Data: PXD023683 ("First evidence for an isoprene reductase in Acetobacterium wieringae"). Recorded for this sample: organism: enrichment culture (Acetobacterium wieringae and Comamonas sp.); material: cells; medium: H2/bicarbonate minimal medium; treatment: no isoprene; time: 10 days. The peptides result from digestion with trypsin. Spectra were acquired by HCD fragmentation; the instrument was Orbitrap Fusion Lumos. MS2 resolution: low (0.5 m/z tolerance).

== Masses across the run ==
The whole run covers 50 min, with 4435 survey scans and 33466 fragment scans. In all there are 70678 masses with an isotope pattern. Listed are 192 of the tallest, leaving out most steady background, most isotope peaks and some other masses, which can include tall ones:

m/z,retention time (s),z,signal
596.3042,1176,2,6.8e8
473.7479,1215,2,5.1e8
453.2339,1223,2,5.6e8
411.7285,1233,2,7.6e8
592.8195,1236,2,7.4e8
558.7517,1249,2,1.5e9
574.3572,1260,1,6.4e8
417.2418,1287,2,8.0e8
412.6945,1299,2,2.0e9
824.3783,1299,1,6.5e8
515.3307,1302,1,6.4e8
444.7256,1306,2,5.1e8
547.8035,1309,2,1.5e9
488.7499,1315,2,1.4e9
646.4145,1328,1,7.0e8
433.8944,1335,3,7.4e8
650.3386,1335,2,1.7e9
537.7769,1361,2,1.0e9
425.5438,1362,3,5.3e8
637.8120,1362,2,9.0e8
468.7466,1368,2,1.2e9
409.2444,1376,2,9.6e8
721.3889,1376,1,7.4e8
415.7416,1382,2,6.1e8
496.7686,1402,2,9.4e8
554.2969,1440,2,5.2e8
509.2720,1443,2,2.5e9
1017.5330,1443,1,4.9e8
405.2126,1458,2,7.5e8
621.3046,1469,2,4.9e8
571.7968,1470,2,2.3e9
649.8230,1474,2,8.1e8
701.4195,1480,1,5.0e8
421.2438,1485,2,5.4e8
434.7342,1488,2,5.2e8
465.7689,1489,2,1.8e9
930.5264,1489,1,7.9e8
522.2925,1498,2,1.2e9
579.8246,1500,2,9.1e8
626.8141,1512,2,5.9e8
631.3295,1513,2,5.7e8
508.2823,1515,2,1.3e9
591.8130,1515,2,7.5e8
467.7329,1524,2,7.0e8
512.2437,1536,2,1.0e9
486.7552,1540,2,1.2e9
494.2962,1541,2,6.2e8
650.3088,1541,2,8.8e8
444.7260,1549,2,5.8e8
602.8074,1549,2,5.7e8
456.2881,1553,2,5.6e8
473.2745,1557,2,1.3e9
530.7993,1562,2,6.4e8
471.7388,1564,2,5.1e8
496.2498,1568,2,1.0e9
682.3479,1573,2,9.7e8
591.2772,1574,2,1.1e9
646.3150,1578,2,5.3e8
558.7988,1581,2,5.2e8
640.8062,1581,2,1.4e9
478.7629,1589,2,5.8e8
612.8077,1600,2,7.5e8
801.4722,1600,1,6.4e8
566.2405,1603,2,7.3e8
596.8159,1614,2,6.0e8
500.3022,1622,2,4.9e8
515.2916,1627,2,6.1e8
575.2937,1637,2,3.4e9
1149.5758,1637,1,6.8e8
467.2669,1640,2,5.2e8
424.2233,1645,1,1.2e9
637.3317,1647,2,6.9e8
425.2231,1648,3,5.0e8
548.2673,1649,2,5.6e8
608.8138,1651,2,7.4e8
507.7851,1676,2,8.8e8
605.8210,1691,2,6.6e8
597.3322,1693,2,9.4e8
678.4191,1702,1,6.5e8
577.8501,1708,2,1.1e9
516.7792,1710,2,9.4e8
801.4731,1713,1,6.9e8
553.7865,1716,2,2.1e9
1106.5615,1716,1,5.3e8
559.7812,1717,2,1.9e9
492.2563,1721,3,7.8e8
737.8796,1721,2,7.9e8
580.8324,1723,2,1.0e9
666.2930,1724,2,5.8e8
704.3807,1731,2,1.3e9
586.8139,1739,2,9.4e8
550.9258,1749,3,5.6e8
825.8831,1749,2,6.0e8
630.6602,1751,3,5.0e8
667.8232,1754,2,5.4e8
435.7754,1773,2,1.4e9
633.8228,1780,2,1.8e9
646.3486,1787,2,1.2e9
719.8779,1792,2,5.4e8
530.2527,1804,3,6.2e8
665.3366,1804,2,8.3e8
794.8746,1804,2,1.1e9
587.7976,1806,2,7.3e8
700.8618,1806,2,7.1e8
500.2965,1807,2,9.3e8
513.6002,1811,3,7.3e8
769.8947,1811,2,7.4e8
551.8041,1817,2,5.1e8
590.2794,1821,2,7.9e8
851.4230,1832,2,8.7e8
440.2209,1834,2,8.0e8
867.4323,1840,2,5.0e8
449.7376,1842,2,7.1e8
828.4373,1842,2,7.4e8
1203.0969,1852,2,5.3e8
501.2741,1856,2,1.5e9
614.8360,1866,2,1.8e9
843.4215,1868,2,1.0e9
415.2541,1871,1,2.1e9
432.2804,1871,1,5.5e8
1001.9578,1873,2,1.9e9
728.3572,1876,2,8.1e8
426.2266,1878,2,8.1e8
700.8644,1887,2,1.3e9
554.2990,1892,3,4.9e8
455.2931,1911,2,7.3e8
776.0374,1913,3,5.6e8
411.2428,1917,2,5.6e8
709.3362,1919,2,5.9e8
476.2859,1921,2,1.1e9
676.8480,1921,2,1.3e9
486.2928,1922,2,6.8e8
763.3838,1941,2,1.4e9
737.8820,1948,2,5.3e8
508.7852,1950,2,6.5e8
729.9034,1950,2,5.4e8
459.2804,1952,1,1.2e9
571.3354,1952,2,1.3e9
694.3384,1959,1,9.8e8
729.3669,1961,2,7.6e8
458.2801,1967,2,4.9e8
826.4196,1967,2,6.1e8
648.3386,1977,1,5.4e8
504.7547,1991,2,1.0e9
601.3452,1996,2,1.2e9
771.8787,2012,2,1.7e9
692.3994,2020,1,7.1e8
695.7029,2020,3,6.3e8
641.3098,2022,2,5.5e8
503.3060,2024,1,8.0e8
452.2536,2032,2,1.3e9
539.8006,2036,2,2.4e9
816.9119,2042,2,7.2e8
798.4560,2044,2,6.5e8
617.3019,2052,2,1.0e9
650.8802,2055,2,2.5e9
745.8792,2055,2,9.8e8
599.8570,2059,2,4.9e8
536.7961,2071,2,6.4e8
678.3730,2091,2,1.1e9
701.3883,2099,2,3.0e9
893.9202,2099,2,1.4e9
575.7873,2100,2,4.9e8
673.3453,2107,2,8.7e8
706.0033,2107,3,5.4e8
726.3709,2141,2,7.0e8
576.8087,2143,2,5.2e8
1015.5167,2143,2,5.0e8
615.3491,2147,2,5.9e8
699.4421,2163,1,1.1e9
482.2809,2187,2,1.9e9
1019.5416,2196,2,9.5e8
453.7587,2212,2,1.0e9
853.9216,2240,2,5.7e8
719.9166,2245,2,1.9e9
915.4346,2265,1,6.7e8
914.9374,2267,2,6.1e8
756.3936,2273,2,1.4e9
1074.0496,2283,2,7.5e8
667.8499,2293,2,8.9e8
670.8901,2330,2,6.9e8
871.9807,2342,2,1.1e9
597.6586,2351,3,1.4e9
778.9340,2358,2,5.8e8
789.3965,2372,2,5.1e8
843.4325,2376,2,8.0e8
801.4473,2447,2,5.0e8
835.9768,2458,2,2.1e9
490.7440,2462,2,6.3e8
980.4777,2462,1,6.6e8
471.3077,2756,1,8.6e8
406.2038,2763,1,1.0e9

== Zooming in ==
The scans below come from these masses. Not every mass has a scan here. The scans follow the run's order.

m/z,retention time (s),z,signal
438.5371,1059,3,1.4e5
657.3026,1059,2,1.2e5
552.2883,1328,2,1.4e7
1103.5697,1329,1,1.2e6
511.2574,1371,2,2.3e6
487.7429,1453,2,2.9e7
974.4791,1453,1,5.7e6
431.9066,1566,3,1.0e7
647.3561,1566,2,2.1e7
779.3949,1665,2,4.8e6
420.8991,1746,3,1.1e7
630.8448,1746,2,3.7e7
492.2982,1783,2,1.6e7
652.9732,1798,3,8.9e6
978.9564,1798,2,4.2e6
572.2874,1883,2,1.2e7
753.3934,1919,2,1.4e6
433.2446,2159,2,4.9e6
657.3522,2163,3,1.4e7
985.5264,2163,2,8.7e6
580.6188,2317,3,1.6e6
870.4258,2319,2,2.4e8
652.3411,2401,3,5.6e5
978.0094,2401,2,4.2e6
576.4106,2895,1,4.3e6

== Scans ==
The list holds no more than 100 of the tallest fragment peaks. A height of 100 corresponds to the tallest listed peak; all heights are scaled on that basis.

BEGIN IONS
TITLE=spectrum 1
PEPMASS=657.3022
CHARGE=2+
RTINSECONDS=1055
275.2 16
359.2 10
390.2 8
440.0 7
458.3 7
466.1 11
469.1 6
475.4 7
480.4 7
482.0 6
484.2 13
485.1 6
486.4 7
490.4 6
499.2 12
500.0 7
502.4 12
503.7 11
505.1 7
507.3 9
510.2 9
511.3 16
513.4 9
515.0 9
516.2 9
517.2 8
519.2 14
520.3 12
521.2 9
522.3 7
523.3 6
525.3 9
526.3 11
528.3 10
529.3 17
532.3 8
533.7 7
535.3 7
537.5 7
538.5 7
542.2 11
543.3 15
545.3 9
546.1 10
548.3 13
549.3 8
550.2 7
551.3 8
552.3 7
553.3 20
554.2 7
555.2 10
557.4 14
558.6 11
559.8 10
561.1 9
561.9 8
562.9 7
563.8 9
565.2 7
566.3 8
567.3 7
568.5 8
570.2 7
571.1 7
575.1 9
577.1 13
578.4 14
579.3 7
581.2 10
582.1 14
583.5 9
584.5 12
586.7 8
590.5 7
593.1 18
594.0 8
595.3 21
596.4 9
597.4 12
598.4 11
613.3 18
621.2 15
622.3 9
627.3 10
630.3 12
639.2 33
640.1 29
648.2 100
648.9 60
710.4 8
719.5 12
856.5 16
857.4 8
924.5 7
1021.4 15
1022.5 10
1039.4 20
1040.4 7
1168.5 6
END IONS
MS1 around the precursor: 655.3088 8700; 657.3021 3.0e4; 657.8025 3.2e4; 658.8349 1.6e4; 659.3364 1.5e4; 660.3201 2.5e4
Ranked matches: {"EAEQHAEEDKK": 0.99}
What each peak is: y(2) = 275.2, y(3) = 390.2, b(4) = 458.3, y(4) = 519.2, y(9)++ = 557.4, b(5) = 595.3, b(5) iso1 = 596.4, y(5)-H2O = 630.3, y(6) = 719.5, y(7) = 856.5, y(7) iso1 = 857.4, b(8) = 924.5, b(9)-H2O = 1021.4, b(9)-H2O iso1 = 1022.5, b(9) = 1039.4, b(9) iso1 = 1040.4

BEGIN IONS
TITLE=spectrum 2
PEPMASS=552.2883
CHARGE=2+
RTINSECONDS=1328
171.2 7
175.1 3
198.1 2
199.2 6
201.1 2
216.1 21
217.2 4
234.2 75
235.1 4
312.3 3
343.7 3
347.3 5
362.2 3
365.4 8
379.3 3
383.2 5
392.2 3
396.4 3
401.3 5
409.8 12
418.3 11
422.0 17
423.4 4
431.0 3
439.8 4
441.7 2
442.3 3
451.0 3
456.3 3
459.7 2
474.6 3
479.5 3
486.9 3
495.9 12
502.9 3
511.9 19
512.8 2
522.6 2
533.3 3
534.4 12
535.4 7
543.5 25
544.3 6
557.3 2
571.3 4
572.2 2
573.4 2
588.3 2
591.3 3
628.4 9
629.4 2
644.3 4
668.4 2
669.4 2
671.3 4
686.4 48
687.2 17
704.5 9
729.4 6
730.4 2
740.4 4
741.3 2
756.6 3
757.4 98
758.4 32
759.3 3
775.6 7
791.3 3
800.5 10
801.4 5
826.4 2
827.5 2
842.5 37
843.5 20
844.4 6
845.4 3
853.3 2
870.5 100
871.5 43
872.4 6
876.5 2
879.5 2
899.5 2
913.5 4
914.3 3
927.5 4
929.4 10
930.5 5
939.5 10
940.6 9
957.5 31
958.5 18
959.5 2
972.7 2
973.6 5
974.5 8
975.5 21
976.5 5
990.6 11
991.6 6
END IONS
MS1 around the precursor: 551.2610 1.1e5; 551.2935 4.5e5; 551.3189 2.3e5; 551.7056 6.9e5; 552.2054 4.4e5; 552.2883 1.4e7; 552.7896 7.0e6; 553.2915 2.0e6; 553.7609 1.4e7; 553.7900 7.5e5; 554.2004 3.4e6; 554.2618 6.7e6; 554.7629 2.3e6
Ranked matches: {"IGDREDAISK": 0.99}
What each peak is: b(2) = 171.2, y(2)-H2O = 216.1, y(2) = 234.2, y(3) = 347.3, y(7)++ = 409.8, y(4) = 418.3, b(4) = 442.3, y(9)++ = 495.9, y(5) = 533.3, precursor-H2O++ = 543.5, b(5) = 571.3, b(5) iso1 = 572.2, b(6)-H2O = 668.4, b(6)-NH3 = 669.4, b(6) = 686.4, b(6) iso1 = 687.2, b(7)-NH3 = 740.4, b(7)-NH3 iso1 = 741.3, b(7) = 757.4, b(7) iso1 = 758.4, y(7)-H2O = 800.5, b(8) = 870.5, b(8) iso1 = 871.5, b(9)-H2O = 939.5, b(9) = 957.5, b(9) iso1 = 958.5, y(9) = 990.6, y(9) iso1 = 991.6

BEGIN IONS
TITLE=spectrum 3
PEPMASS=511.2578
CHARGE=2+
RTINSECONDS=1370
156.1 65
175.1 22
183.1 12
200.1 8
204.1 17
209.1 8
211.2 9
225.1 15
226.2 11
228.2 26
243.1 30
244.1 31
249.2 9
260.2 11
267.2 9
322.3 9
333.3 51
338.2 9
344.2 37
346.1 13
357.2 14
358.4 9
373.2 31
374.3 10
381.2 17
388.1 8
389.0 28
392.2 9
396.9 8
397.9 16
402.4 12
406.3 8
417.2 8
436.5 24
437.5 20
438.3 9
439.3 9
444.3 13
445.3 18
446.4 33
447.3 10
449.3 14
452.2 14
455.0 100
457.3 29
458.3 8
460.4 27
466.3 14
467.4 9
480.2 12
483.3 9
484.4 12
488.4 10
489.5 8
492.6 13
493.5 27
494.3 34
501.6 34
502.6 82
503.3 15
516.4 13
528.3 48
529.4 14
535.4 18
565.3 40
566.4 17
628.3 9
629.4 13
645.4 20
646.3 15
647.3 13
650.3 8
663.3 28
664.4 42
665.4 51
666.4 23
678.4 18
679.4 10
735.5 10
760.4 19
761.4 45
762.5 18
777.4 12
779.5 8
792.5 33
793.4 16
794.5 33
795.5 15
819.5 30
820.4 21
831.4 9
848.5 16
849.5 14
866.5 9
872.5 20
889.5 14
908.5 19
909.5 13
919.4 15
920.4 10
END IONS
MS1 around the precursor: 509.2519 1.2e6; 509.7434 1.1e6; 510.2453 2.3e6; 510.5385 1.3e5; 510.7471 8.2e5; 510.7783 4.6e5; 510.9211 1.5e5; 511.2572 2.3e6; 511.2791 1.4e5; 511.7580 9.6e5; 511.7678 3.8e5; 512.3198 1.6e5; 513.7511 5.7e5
Ranked matches: {"INEHAITSH": 0.99}
What each peak is: y(1) = 156.1, a(2) = 200.1, b(2)-NH3 = 211.2, y(2)-H2O = 225.1, b(2) = 228.2, y(2) = 243.1, y(6)++ = 333.3, y(3) = 344.2, b(3) = 357.2, y(4)-H2O = 439.3, y(8)++ = 455.0, y(4) = 457.3, y(4) iso1 = 458.3, b(4) = 494.3, precursor-H2O++ = 502.6, y(5) = 528.3, y(5) iso1 = 529.4, b(5) = 565.3, b(5) iso1 = 566.4, y(6) = 665.4, y(6) iso1 = 666.4, b(6) = 678.4, b(6) iso1 = 679.4, b(7)-H2O = 761.4, b(7)-H2O iso1 = 762.5, b(7) = 779.5, y(7) = 794.5, y(7) iso1 = 795.5, b(8)-H2O = 848.5, b(8) = 866.5, y(8) = 908.5, y(8) iso1 = 909.5

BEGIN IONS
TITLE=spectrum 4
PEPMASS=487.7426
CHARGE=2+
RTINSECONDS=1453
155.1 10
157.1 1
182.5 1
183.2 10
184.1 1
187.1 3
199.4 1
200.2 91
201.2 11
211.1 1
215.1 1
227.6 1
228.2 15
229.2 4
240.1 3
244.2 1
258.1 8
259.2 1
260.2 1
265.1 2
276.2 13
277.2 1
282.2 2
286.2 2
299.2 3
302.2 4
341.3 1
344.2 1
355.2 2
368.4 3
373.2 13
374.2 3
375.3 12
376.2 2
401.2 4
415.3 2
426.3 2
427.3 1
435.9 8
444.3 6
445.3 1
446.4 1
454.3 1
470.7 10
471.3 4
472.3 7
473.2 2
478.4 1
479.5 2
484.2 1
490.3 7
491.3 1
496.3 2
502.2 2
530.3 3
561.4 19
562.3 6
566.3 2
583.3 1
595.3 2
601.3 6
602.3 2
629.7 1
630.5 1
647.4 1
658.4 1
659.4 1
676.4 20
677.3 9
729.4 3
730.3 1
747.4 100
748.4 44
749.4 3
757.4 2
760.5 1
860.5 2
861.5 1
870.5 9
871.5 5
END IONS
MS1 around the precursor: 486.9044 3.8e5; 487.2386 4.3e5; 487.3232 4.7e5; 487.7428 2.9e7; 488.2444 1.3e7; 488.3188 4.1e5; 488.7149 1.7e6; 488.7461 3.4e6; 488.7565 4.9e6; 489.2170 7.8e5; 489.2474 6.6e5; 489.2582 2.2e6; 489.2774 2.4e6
Ranked matches: {"NIADADVEK": 0.99}
What each peak is: a(2) = 200.2, b(2) = 228.2, y(2)-H2O = 258.1, y(2) = 276.2, b(3) = 299.2, y(3) = 375.3, y(3) iso1 = 376.2, y(4)-H2O = 472.3, y(4) = 490.3, y(4) iso1 = 491.3, y(5) = 561.4, y(5) iso1 = 562.3, y(6) = 676.4, y(6) iso1 = 677.3, y(7)-H2O = 729.4, y(7) = 747.4, y(7) iso1 = 748.4, y(8) = 860.5, y(8) iso1 = 861.5

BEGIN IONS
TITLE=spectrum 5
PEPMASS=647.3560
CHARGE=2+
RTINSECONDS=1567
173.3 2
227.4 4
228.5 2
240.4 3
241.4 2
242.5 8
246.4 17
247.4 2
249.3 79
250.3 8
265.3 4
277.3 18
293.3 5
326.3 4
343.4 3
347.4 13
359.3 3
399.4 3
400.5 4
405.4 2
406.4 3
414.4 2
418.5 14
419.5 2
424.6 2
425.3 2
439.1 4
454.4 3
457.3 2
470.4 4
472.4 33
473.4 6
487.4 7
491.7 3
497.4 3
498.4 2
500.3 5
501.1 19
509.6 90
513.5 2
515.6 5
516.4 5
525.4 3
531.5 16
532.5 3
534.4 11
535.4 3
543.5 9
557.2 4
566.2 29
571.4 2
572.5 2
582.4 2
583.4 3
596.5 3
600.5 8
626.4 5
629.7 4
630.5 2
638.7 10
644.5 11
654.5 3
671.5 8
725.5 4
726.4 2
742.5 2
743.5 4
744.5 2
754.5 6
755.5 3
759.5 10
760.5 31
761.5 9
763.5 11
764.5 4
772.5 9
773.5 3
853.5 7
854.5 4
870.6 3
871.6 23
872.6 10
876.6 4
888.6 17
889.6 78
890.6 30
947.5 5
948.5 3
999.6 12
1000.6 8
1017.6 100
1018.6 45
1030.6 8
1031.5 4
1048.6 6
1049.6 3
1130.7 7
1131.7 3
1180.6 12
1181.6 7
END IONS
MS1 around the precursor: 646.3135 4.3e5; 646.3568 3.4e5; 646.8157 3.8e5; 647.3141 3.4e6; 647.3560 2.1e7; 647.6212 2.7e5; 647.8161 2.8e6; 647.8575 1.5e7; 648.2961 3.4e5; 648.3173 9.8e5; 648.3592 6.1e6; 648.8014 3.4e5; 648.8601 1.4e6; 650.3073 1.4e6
Ranked matches: {"YLKENDIATVK": 0.99}
What each peak is: y(2) = 246.4, a(2) = 249.3, b(2) = 277.3, y(3) = 347.4, b(3) = 405.4, y(4) = 418.5, y(4) iso1 = 419.5, y(9)++ = 509.6, y(5)-H2O = 513.5, y(5) = 531.5, y(5) iso1 = 532.5, b(4) = 534.4, b(4) iso1 = 535.4, y(10)++ = 566.2, precursor-H2O++ = 638.7, y(7)-H2O = 742.5, y(7)-NH3 = 743.5, y(7) = 760.5, y(7) iso1 = 761.5, b(6) = 763.5, b(6) iso1 = 764.5, y(8)-H2O = 871.6, b(7) = 876.6, y(8) = 889.6, y(8) iso1 = 890.6, b(8) = 947.5, b(8) iso1 = 948.5, y(9)-H2O = 999.6, y(9) = 1017.6, y(9) iso1 = 1018.6, b(9)-H2O = 1030.6, b(9) = 1048.6, b(9) iso1 = 1049.6

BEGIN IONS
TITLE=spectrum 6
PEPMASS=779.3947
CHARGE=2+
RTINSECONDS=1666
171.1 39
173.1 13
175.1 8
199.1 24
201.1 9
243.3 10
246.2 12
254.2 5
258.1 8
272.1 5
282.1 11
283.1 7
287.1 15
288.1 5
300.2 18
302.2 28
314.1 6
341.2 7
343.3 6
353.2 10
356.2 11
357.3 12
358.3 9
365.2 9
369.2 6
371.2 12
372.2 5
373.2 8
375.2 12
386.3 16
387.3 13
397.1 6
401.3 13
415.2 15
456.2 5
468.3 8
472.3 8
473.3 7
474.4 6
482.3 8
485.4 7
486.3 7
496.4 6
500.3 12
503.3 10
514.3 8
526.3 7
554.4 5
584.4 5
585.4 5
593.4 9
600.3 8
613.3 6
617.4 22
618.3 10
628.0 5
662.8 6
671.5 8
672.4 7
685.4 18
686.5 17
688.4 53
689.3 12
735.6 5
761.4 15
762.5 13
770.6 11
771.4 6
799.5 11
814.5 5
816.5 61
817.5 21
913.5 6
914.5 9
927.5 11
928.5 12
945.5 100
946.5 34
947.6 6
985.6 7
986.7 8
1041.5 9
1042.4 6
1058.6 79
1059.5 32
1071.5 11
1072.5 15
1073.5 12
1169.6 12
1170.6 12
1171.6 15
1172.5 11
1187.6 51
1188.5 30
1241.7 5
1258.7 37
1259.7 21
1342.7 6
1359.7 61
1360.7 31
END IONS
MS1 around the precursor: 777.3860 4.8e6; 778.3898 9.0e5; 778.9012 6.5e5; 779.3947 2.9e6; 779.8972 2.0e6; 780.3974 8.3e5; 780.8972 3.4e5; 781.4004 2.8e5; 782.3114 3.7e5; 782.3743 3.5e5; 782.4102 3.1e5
Ranked matches: {"VVTAELEQANQEAR": 0.99}
What each peak is: a(2) = 171.1, y(1) = 175.1, b(2) = 199.1, y(2) = 246.2, b(3)-H2O = 282.1, b(3) = 300.2, a(4) = 343.3, b(4)-H2O = 353.2, y(3)-H2O = 357.3, b(4) = 371.2, y(3) = 375.2, a(5) = 472.3, b(5)-H2O = 482.3, y(4)-H2O = 485.4, y(4)-NH3 = 486.3, b(5) = 500.3, y(4) = 503.3, y(5)-NH3 = 600.3, b(6) = 613.3, y(5) = 617.4, y(5) iso1 = 618.3, y(6) = 688.4, y(6) iso1 = 689.3, precursor-H2O++ = 770.6, y(7) = 816.5, y(7) iso1 = 817.5, y(8)-H2O = 927.5, y(8)-NH3 = 928.5, y(8) = 945.5, y(8) iso1 = 946.5, y(9)-NH3 = 1041.5, y(9)-NH3 iso1 = 1042.4, y(9) = 1058.6, y(9) iso1 = 1059.5, y(10)-H2O = 1169.6, y(10)-NH3 = 1170.6, y(10) = 1187.6, y(10) iso1 = 1188.5, y(11)-NH3 = 1241.7, y(11) = 1258.7, y(11) iso1 = 1259.7, y(12)-NH3 = 1342.7, y(12) = 1359.7, y(12) iso1 = 1360.7

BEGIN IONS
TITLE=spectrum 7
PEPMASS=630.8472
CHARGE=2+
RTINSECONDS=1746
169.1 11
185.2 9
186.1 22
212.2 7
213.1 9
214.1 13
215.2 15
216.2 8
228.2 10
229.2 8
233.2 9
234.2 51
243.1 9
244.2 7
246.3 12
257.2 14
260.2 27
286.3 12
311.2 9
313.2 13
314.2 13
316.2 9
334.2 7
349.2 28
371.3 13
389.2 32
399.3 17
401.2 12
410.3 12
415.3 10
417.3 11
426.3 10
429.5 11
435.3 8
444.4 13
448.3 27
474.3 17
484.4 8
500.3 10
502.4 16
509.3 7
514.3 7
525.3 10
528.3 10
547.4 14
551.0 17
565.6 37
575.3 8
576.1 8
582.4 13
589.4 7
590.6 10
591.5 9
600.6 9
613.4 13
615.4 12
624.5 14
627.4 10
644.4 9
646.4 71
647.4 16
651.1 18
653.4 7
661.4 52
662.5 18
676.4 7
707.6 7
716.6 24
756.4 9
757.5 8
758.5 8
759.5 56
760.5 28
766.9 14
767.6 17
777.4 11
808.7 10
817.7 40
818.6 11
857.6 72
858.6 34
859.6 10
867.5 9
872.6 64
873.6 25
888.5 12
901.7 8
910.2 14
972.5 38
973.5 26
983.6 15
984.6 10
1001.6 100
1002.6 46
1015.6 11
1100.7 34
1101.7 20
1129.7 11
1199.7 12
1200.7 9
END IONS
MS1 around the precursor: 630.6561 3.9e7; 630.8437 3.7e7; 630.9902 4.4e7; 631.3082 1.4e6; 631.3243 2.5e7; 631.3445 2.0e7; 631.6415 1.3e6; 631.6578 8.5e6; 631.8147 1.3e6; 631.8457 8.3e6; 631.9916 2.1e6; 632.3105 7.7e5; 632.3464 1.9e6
Ranked matches: {"MKELIGDEVVK": 0.99}
What each peak is: y(2)-H2O = 228.2, b(2)-NH3 = 243.1, y(2) = 246.3, b(2) = 260.2, b(3)-H2O = 371.3, b(3) = 389.2, y(4) = 474.3, b(4) = 502.4, y(10)++ = 565.6, y(5) = 589.4, b(5) = 615.4, y(6) = 646.4, y(6) iso1 = 647.4, y(7) = 759.5, y(7) iso1 = 760.5, y(8) = 872.6, y(8) iso1 = 873.6, y(9)-H2O = 983.6, y(9) = 1001.6, y(9) iso1 = 1002.6, b(9) = 1015.6, y(10) = 1129.7

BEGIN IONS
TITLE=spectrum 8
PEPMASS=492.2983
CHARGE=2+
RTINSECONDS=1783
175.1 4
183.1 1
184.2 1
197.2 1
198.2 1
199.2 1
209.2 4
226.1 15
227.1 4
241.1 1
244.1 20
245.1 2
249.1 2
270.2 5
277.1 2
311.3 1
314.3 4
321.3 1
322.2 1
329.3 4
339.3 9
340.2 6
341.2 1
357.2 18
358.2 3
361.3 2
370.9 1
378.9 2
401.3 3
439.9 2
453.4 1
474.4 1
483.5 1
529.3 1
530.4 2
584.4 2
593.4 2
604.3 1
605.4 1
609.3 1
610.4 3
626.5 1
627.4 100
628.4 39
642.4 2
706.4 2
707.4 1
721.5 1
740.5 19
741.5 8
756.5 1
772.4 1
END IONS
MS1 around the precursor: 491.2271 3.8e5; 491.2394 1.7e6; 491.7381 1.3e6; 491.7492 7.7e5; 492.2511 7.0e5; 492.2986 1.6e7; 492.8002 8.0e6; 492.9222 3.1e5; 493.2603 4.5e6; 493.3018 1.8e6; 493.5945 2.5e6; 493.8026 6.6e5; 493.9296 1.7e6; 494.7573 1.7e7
Ranked matches: {"DKIPEIIR": 0.85, "something unlisted": 0.15}
What each peak is: y(1) = 175.1, b(2)-H2O = 226.1, b(2) = 244.1, y(2)-H2O = 270.2, y(5)++ = 314.3, a(3) = 329.3, b(3)-H2O = 339.3, b(3) = 357.2, b(3) iso1 = 358.2, y(3) = 401.3, y(4) = 530.4, y(5)-NH3 = 610.4, y(5) = 627.4, y(5) iso1 = 628.4, y(6) = 740.5, y(6) iso1 = 741.5

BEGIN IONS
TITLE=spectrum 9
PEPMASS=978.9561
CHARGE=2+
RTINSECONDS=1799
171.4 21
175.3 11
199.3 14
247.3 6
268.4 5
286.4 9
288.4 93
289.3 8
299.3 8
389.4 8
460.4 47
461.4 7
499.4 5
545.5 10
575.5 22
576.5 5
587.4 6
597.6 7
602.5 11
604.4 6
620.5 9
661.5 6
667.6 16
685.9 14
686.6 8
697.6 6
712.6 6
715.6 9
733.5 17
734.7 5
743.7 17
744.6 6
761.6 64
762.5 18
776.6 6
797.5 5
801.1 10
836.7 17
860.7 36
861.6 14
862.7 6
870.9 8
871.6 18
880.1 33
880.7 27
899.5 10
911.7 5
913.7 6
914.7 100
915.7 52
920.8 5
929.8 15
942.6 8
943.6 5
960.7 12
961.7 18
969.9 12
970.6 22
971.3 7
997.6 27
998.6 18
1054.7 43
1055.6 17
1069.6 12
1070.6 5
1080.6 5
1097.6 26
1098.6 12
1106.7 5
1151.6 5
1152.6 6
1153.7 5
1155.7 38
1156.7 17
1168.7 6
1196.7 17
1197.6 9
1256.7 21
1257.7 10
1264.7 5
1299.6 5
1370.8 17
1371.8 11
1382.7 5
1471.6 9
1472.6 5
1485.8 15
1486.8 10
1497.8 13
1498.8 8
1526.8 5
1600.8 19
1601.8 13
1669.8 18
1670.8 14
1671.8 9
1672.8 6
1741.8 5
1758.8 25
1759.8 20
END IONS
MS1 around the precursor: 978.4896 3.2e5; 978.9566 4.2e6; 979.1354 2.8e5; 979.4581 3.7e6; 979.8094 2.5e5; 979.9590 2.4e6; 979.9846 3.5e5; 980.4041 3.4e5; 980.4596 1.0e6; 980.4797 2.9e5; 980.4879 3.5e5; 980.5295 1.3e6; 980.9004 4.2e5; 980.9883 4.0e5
Ranked matches: {"VVSADDNTTGHVWDGDLR": 0.99}
What each peak is: a(2) = 171.4, y(1) = 175.3, b(2) = 199.3, b(3)-H2O = 268.4, b(3) = 286.4, y(2) = 288.4, y(4) = 460.4, y(4) iso1 = 461.4, y(5) = 575.5, y(5) iso1 = 576.5, b(6) = 587.4, y(13)++ = 743.7, y(6) = 761.6, y(6) iso1 = 762.5, y(14)++ = 801.1, y(15)++ = 836.7, y(7) = 860.7, y(7) iso1 = 861.6, y(16)++ = 880.1, y(17)++ = 929.8, b(10)-H2O = 942.6, b(10) = 960.7, precursor-H2O++ = 969.9, y(8) = 997.6, y(8) iso1 = 998.6, y(9) = 1054.7, y(9) iso1 = 1055.6, a(11) = 1069.6, b(11)-NH3 = 1080.6, b(11) = 1097.6, b(11) iso1 = 1098.6, y(10) = 1155.7, y(10) iso1 = 1156.7, a(12) = 1168.7, b(12) = 1196.7, b(12) iso1 = 1197.6, y(11) = 1256.7, y(11) iso1 = 1257.7, y(12) = 1370.8, y(12) iso1 = 1371.8, b(13) = 1382.7, y(13) = 1485.8, y(13) iso1 = 1486.8, b(14) = 1497.8, b(14) iso1 = 1498.8, a(15) = 1526.8, y(14) = 1600.8, y(14) iso1 = 1601.8, b(16) = 1669.8, b(16) iso1 = 1670.8, y(16)-NH3 = 1741.8, y(16) = 1758.8, y(16) iso1 = 1759.8

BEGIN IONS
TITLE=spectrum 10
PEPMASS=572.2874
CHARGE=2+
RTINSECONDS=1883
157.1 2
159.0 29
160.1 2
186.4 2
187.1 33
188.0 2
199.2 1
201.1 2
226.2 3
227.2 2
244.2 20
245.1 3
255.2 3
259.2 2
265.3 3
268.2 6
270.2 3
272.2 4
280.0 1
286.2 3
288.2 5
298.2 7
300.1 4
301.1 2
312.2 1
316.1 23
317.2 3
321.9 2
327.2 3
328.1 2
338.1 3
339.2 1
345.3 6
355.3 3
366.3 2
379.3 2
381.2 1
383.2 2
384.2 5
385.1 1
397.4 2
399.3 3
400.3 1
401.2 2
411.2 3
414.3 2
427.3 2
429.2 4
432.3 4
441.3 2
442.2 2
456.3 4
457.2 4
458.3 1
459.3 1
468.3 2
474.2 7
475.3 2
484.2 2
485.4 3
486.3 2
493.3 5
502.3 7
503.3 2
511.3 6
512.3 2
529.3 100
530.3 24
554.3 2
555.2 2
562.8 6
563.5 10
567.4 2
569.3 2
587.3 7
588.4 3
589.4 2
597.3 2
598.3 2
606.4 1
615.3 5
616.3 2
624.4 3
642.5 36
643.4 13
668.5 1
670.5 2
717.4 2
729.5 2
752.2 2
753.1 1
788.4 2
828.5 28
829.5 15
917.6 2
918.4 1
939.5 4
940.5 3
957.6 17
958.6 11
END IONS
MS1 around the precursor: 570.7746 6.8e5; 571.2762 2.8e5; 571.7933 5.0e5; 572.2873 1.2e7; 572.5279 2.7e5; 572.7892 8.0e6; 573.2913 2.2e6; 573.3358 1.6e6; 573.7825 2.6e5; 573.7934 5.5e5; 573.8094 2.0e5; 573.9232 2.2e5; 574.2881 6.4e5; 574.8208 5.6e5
Ranked matches: {"GEEWLPSTPK": 0.99}
What each peak is: b(2) = 187.1, y(2)-H2O = 226.2, y(2) = 244.2, a(3) = 288.2, b(3)-H2O = 298.2, b(3) = 316.1, y(3)-H2O = 327.2, y(3) = 345.3, y(4)-H2O = 414.3, y(4) = 432.3, a(4) = 474.2, b(4)-H2O = 484.2, b(4) = 502.3, b(4) iso1 = 503.3, y(5)-H2O = 511.3, y(5) = 529.3, y(5) iso1 = 530.3, precursor-H2O++ = 563.5, a(5) = 587.3, b(5) = 615.3, b(5) iso1 = 616.3, y(6)-H2O = 624.4, y(6) = 642.5, y(6) iso1 = 643.4, y(7) = 828.5, y(7) iso1 = 829.5, y(8)-H2O = 939.5, y(8) = 957.6, y(8) iso1 = 958.6

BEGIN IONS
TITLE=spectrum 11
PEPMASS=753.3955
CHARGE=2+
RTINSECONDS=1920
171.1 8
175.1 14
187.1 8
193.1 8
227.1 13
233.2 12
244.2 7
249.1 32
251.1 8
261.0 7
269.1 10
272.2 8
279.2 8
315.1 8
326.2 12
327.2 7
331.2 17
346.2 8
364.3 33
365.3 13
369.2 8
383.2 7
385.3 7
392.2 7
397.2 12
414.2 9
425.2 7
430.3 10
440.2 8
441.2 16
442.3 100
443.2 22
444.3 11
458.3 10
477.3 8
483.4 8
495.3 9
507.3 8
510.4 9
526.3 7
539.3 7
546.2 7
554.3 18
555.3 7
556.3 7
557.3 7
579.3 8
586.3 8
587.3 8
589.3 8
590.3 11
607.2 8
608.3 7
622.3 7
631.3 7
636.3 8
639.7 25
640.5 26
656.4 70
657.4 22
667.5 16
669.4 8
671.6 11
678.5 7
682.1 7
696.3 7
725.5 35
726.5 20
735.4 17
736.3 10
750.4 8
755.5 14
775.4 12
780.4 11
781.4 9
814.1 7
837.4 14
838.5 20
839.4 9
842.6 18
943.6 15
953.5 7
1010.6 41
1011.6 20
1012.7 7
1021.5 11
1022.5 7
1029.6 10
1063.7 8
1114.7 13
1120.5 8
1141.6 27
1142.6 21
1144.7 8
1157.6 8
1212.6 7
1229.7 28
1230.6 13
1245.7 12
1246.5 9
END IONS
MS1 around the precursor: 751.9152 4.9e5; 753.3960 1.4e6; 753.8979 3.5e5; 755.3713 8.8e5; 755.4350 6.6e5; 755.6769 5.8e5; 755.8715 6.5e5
Ranked matches: {"IYDGNTSVPEVALK": 0.98}
What each peak is: a(2) = 249.1, y(3) = 331.2, a(3) = 364.3, b(3) = 392.2, y(4) = 430.3, b(5)-NH3 = 546.2, a(6) = 636.3, y(6) = 656.4, y(6) iso1 = 657.4, y(7) = 755.5, y(8) = 842.6, y(9) = 943.6, y(11) = 1114.7, b(11)-H2O = 1157.6, y(12)-NH3 = 1212.6, y(12) = 1229.7, y(12) iso1 = 1230.6

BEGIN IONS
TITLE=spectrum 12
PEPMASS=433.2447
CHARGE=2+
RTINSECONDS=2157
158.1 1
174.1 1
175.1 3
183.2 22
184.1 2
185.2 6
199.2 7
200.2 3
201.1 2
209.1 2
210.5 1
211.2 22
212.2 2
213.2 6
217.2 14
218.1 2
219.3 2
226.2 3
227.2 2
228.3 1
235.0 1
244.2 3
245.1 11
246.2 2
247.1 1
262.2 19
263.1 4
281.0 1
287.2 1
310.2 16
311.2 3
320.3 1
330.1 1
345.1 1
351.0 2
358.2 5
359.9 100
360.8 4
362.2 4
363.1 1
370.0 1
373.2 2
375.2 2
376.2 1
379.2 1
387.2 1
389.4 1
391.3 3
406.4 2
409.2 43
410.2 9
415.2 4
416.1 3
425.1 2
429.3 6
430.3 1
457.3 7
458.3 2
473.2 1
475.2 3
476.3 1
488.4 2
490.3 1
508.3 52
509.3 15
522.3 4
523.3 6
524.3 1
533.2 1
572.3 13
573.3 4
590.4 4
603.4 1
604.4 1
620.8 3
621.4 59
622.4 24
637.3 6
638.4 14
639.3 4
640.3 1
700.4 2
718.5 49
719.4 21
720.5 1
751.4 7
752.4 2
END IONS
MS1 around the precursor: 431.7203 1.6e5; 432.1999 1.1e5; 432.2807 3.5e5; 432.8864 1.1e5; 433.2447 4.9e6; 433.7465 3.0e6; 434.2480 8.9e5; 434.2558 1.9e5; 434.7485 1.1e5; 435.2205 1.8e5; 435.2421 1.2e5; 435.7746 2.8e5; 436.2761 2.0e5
Ranked matches: {"FPLVFDK": 0.99}
What each peak is: a(2) = 217.2, y(2)-H2O = 244.2, b(2) or y(2)-NH3 = 245.1, y(2) = 262.2, b(3) = 358.2, y(6)++ = 359.9, y(3)-H2O = 391.3, y(3) = 409.2, y(3) iso1 = 410.2, a(4) = 429.3, b(4) = 457.3, b(4) iso1 = 458.3, y(4) = 508.3, y(4) iso1 = 509.3, y(5) = 621.4, y(5) iso1 = 622.4, y(6) = 718.5, b(6) = 719.4, b(6) iso1 = 720.5

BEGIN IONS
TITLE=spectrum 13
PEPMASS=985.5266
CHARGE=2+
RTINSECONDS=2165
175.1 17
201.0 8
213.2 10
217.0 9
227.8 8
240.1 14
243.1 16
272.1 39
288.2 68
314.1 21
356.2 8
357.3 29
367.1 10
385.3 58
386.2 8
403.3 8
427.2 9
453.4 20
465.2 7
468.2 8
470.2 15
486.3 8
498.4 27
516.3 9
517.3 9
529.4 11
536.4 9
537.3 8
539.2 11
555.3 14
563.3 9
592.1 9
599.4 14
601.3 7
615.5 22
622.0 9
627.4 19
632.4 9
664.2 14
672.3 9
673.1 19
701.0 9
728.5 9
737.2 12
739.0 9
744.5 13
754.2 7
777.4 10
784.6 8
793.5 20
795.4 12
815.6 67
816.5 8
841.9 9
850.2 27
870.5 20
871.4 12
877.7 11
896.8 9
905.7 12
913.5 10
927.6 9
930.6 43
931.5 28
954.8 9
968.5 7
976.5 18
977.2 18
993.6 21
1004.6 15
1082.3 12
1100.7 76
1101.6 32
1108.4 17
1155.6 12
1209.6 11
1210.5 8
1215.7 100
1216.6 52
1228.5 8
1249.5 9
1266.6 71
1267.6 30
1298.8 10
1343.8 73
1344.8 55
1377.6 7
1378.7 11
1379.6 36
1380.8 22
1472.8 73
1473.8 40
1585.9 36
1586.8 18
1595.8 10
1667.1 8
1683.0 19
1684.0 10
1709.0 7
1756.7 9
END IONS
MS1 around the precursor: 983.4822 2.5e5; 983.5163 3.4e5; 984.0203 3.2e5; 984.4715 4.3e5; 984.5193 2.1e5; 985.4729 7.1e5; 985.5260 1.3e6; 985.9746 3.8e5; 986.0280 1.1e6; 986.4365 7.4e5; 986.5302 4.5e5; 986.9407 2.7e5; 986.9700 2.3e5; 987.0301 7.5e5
Ranked matches: {"AAELLEKDGIDAEVIDLR": 0.99}
What each peak is: y(1) = 175.1, b(3) = 272.1, y(2) = 288.2, a(4) = 357.3, b(4) = 385.3, y(3) = 403.3, b(5) = 498.4, y(4) = 516.3, a(6) = 599.4, y(5) = 615.5, b(6) = 627.4, y(13)++ = 737.2, y(6) = 744.5, y(14)++ = 793.5, y(7) = 815.6, y(7) iso1 = 816.5, y(15)++ = 850.2, b(8) = 870.5, b(8) iso1 = 871.4, y(8)-NH3 = 913.5, b(9) = 927.6, y(8) = 930.6, y(8) iso1 = 931.5, precursor-H2O++ = 976.5, y(10) = 1100.7, y(10) iso1 = 1101.6, b(11) = 1155.6, b(12)-NH3 = 1209.6, b(12)-NH3 iso1 = 1210.5, y(11) = 1215.7, y(11) iso1 = 1216.6, y(12) = 1343.8, y(12) iso1 = 1344.8, y(13) = 1472.8, y(13) iso1 = 1473.8, y(14) = 1585.9, y(14) iso1 = 1586.8, b(16) = 1683.0, b(16) iso1 = 1684.0

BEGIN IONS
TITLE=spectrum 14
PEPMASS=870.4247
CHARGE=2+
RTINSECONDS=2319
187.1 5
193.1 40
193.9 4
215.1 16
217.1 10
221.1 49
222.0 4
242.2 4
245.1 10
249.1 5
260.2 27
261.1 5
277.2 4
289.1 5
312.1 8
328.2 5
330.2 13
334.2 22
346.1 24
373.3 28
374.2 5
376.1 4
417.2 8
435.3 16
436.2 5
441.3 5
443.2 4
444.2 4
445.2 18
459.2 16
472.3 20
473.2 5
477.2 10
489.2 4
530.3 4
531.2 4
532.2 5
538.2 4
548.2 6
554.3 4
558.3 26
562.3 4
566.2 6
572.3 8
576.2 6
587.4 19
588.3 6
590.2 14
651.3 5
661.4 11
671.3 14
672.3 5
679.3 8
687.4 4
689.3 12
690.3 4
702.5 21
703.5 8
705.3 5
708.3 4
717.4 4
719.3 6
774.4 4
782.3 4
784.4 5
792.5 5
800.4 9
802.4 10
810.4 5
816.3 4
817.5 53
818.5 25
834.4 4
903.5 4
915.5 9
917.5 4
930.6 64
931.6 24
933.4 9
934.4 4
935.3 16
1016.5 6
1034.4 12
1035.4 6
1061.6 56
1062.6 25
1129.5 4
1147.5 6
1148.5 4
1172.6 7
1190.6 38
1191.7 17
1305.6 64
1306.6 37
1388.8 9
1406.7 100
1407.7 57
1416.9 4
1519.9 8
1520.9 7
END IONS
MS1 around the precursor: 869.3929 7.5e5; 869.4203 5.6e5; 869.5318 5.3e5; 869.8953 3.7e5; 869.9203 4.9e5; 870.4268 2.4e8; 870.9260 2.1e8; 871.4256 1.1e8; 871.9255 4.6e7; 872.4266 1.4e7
Ranked matches: {"GYITDEMLDDDVILK": 0.99}
What each peak is: a(2) = 193.1, b(2) = 221.1, y(2)-H2O = 242.2, y(2) = 260.2, b(3) = 334.2, y(3) = 373.3, y(3) iso1 = 374.2, b(4)-H2O = 417.2, b(4) = 435.3, b(4) iso1 = 436.2, y(4) = 472.3, y(4) iso1 = 473.2, b(5)-H2O = 532.2, y(5) = 587.4, y(5) iso1 = 588.3, a(6) = 651.3, b(6)-H2O = 661.4, b(6) = 679.3, y(6) = 702.5, y(6) iso1 = 703.5, b(7)-H2O = 792.5, y(7)-NH3 = 800.4, b(7) = 810.4, y(7) = 817.5, y(7) iso1 = 818.5, y(8) = 930.6, y(8) iso1 = 931.6, y(9) = 1061.6, y(9) iso1 = 1062.6, y(10)-H2O = 1172.6, y(10) = 1190.6, y(10) iso1 = 1191.7, y(11) = 1305.6, y(11) iso1 = 1306.6, y(12) = 1406.7, y(12) iso1 = 1407.7, y(13) = 1519.9, y(13) iso1 = 1520.9

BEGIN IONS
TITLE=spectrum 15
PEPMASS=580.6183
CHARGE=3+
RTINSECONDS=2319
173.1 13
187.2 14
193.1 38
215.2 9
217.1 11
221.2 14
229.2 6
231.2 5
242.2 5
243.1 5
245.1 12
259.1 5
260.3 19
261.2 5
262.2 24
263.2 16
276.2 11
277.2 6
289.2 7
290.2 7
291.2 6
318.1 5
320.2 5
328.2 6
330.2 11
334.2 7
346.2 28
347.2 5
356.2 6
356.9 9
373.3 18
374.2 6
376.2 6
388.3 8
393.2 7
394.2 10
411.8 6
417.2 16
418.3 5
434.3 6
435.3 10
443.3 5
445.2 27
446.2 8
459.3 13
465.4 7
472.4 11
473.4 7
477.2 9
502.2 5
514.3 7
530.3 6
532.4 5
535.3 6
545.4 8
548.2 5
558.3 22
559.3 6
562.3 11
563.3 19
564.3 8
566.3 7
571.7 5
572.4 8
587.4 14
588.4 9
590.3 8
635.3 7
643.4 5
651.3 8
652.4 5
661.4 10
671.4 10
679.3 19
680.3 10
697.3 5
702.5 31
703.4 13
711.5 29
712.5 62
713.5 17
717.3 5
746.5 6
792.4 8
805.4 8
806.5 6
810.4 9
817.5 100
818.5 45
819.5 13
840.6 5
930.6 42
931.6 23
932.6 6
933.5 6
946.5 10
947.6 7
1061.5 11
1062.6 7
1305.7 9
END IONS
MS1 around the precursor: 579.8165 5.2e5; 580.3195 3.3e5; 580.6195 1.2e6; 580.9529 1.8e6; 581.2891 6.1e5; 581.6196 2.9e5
Same neutral mass as scan 14, at another charge and at about the same time. Shared peaks include scan 14's y(3), y(4), y(5), y(6), y(7), y(8), y(9) and y(11).
Ranked matches: {"GYITDEMLDDDVILK": 0.99}
What each peak is: y(3)++ = 187.2, a(2) = 193.1, b(2) = 221.2, y(2)-H2O = 242.2, y(2) = 260.3, b(3) = 334.2, y(3) = 373.3, y(3) iso1 = 374.2, b(4)-H2O = 417.2, b(4)-H2O iso1 = 418.3, b(4) = 435.3, y(4) = 472.4, b(5)-H2O = 532.4, y(5) = 587.4, a(6) = 651.3, b(6)-H2O = 661.4, b(6) = 679.3, b(6) iso1 = 680.3, y(6) = 702.5, y(6) iso1 = 703.4, b(7)-H2O = 792.4, b(7) = 810.4, y(7) = 817.5, y(7) iso1 = 818.5, y(8) = 930.6, y(8) iso1 = 931.6, y(9) = 1061.5, y(9) iso1 = 1062.6, y(11) = 1305.7

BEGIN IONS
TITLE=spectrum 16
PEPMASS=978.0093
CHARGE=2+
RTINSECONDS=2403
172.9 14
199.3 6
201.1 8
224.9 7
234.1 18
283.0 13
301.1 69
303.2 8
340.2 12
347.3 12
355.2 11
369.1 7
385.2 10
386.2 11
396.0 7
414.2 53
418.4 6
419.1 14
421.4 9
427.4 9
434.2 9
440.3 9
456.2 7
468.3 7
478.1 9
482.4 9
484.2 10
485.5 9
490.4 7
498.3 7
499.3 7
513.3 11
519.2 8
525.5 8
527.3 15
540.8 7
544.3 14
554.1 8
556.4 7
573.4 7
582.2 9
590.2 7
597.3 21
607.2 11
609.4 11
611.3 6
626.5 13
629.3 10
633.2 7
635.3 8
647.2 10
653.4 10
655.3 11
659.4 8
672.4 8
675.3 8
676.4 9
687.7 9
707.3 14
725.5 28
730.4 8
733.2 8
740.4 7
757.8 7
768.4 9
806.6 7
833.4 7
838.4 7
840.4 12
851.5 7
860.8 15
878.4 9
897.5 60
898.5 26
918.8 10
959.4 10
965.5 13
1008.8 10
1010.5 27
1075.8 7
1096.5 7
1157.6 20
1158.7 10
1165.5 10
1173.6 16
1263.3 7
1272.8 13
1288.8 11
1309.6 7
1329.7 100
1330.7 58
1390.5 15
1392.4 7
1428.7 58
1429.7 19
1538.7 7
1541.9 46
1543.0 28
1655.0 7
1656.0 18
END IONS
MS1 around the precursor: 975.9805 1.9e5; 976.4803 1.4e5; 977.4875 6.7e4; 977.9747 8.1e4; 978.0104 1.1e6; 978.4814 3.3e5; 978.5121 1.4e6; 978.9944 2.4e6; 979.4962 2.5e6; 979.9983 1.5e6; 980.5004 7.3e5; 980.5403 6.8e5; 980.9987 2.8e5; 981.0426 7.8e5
Ranked matches: {"TAQILVGDFLGDQYSLSK": 0.99}
What each peak is: y(2) = 234.1, b(3) = 301.1, y(3) = 347.3, a(4) = 386.2, b(4) = 414.2, y(4) = 434.2, b(5) = 527.3, y(5) = 597.3, b(6)-NH3 = 609.4, b(6) = 626.5, y(6)-H2O = 707.3, y(6) = 725.5, y(7) = 840.4, y(8) = 897.5, y(8) iso1 = 898.5, y(9) = 1010.5, y(10) = 1157.6, y(10) iso1 = 1158.7, y(11) = 1272.8, y(12) = 1329.7, y(12) iso1 = 1330.7, y(13) = 1428.7, y(13) iso1 = 1429.7, y(14) = 1541.9, y(14) iso1 = 1543.0, y(15) = 1655.0

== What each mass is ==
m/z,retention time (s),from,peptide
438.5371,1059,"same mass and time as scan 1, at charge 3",EAEQHAEEDKK
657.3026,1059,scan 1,EAEQHAEEDKK
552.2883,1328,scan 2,IGDREDAISK
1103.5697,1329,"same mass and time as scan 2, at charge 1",IGDREDAISK
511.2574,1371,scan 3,INEHAITSH
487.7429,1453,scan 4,NIADADVEK
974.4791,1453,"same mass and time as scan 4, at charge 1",NIADADVEK
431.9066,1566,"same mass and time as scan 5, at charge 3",YLKENDIATVK
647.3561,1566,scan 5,YLKENDIATVK
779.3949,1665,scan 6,VVTAELEQANQEAR
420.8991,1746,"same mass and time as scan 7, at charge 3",MKELIGDEVVK
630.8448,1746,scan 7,MKELIGDEVVK
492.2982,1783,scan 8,DKIPEIIR
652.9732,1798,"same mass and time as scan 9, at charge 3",VVSADDNTTGHVWDGDLR
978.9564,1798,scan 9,VVSADDNTTGHVWDGDLR
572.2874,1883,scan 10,GEEWLPSTPK
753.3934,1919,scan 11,IYDGNTSVPEVALK
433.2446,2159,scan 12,FPLVFDK
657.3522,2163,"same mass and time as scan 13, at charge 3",AAELLEKDGIDAEVIDLR
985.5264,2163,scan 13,AAELLEKDGIDAEVIDLR
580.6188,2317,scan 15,GYITDEMLDDDVILK
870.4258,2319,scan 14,GYITDEMLDDDVILK
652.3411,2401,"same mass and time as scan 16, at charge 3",TAQILVGDFLGDQYSLSK
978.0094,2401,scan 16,TAQILVGDFLGDQYSLSK
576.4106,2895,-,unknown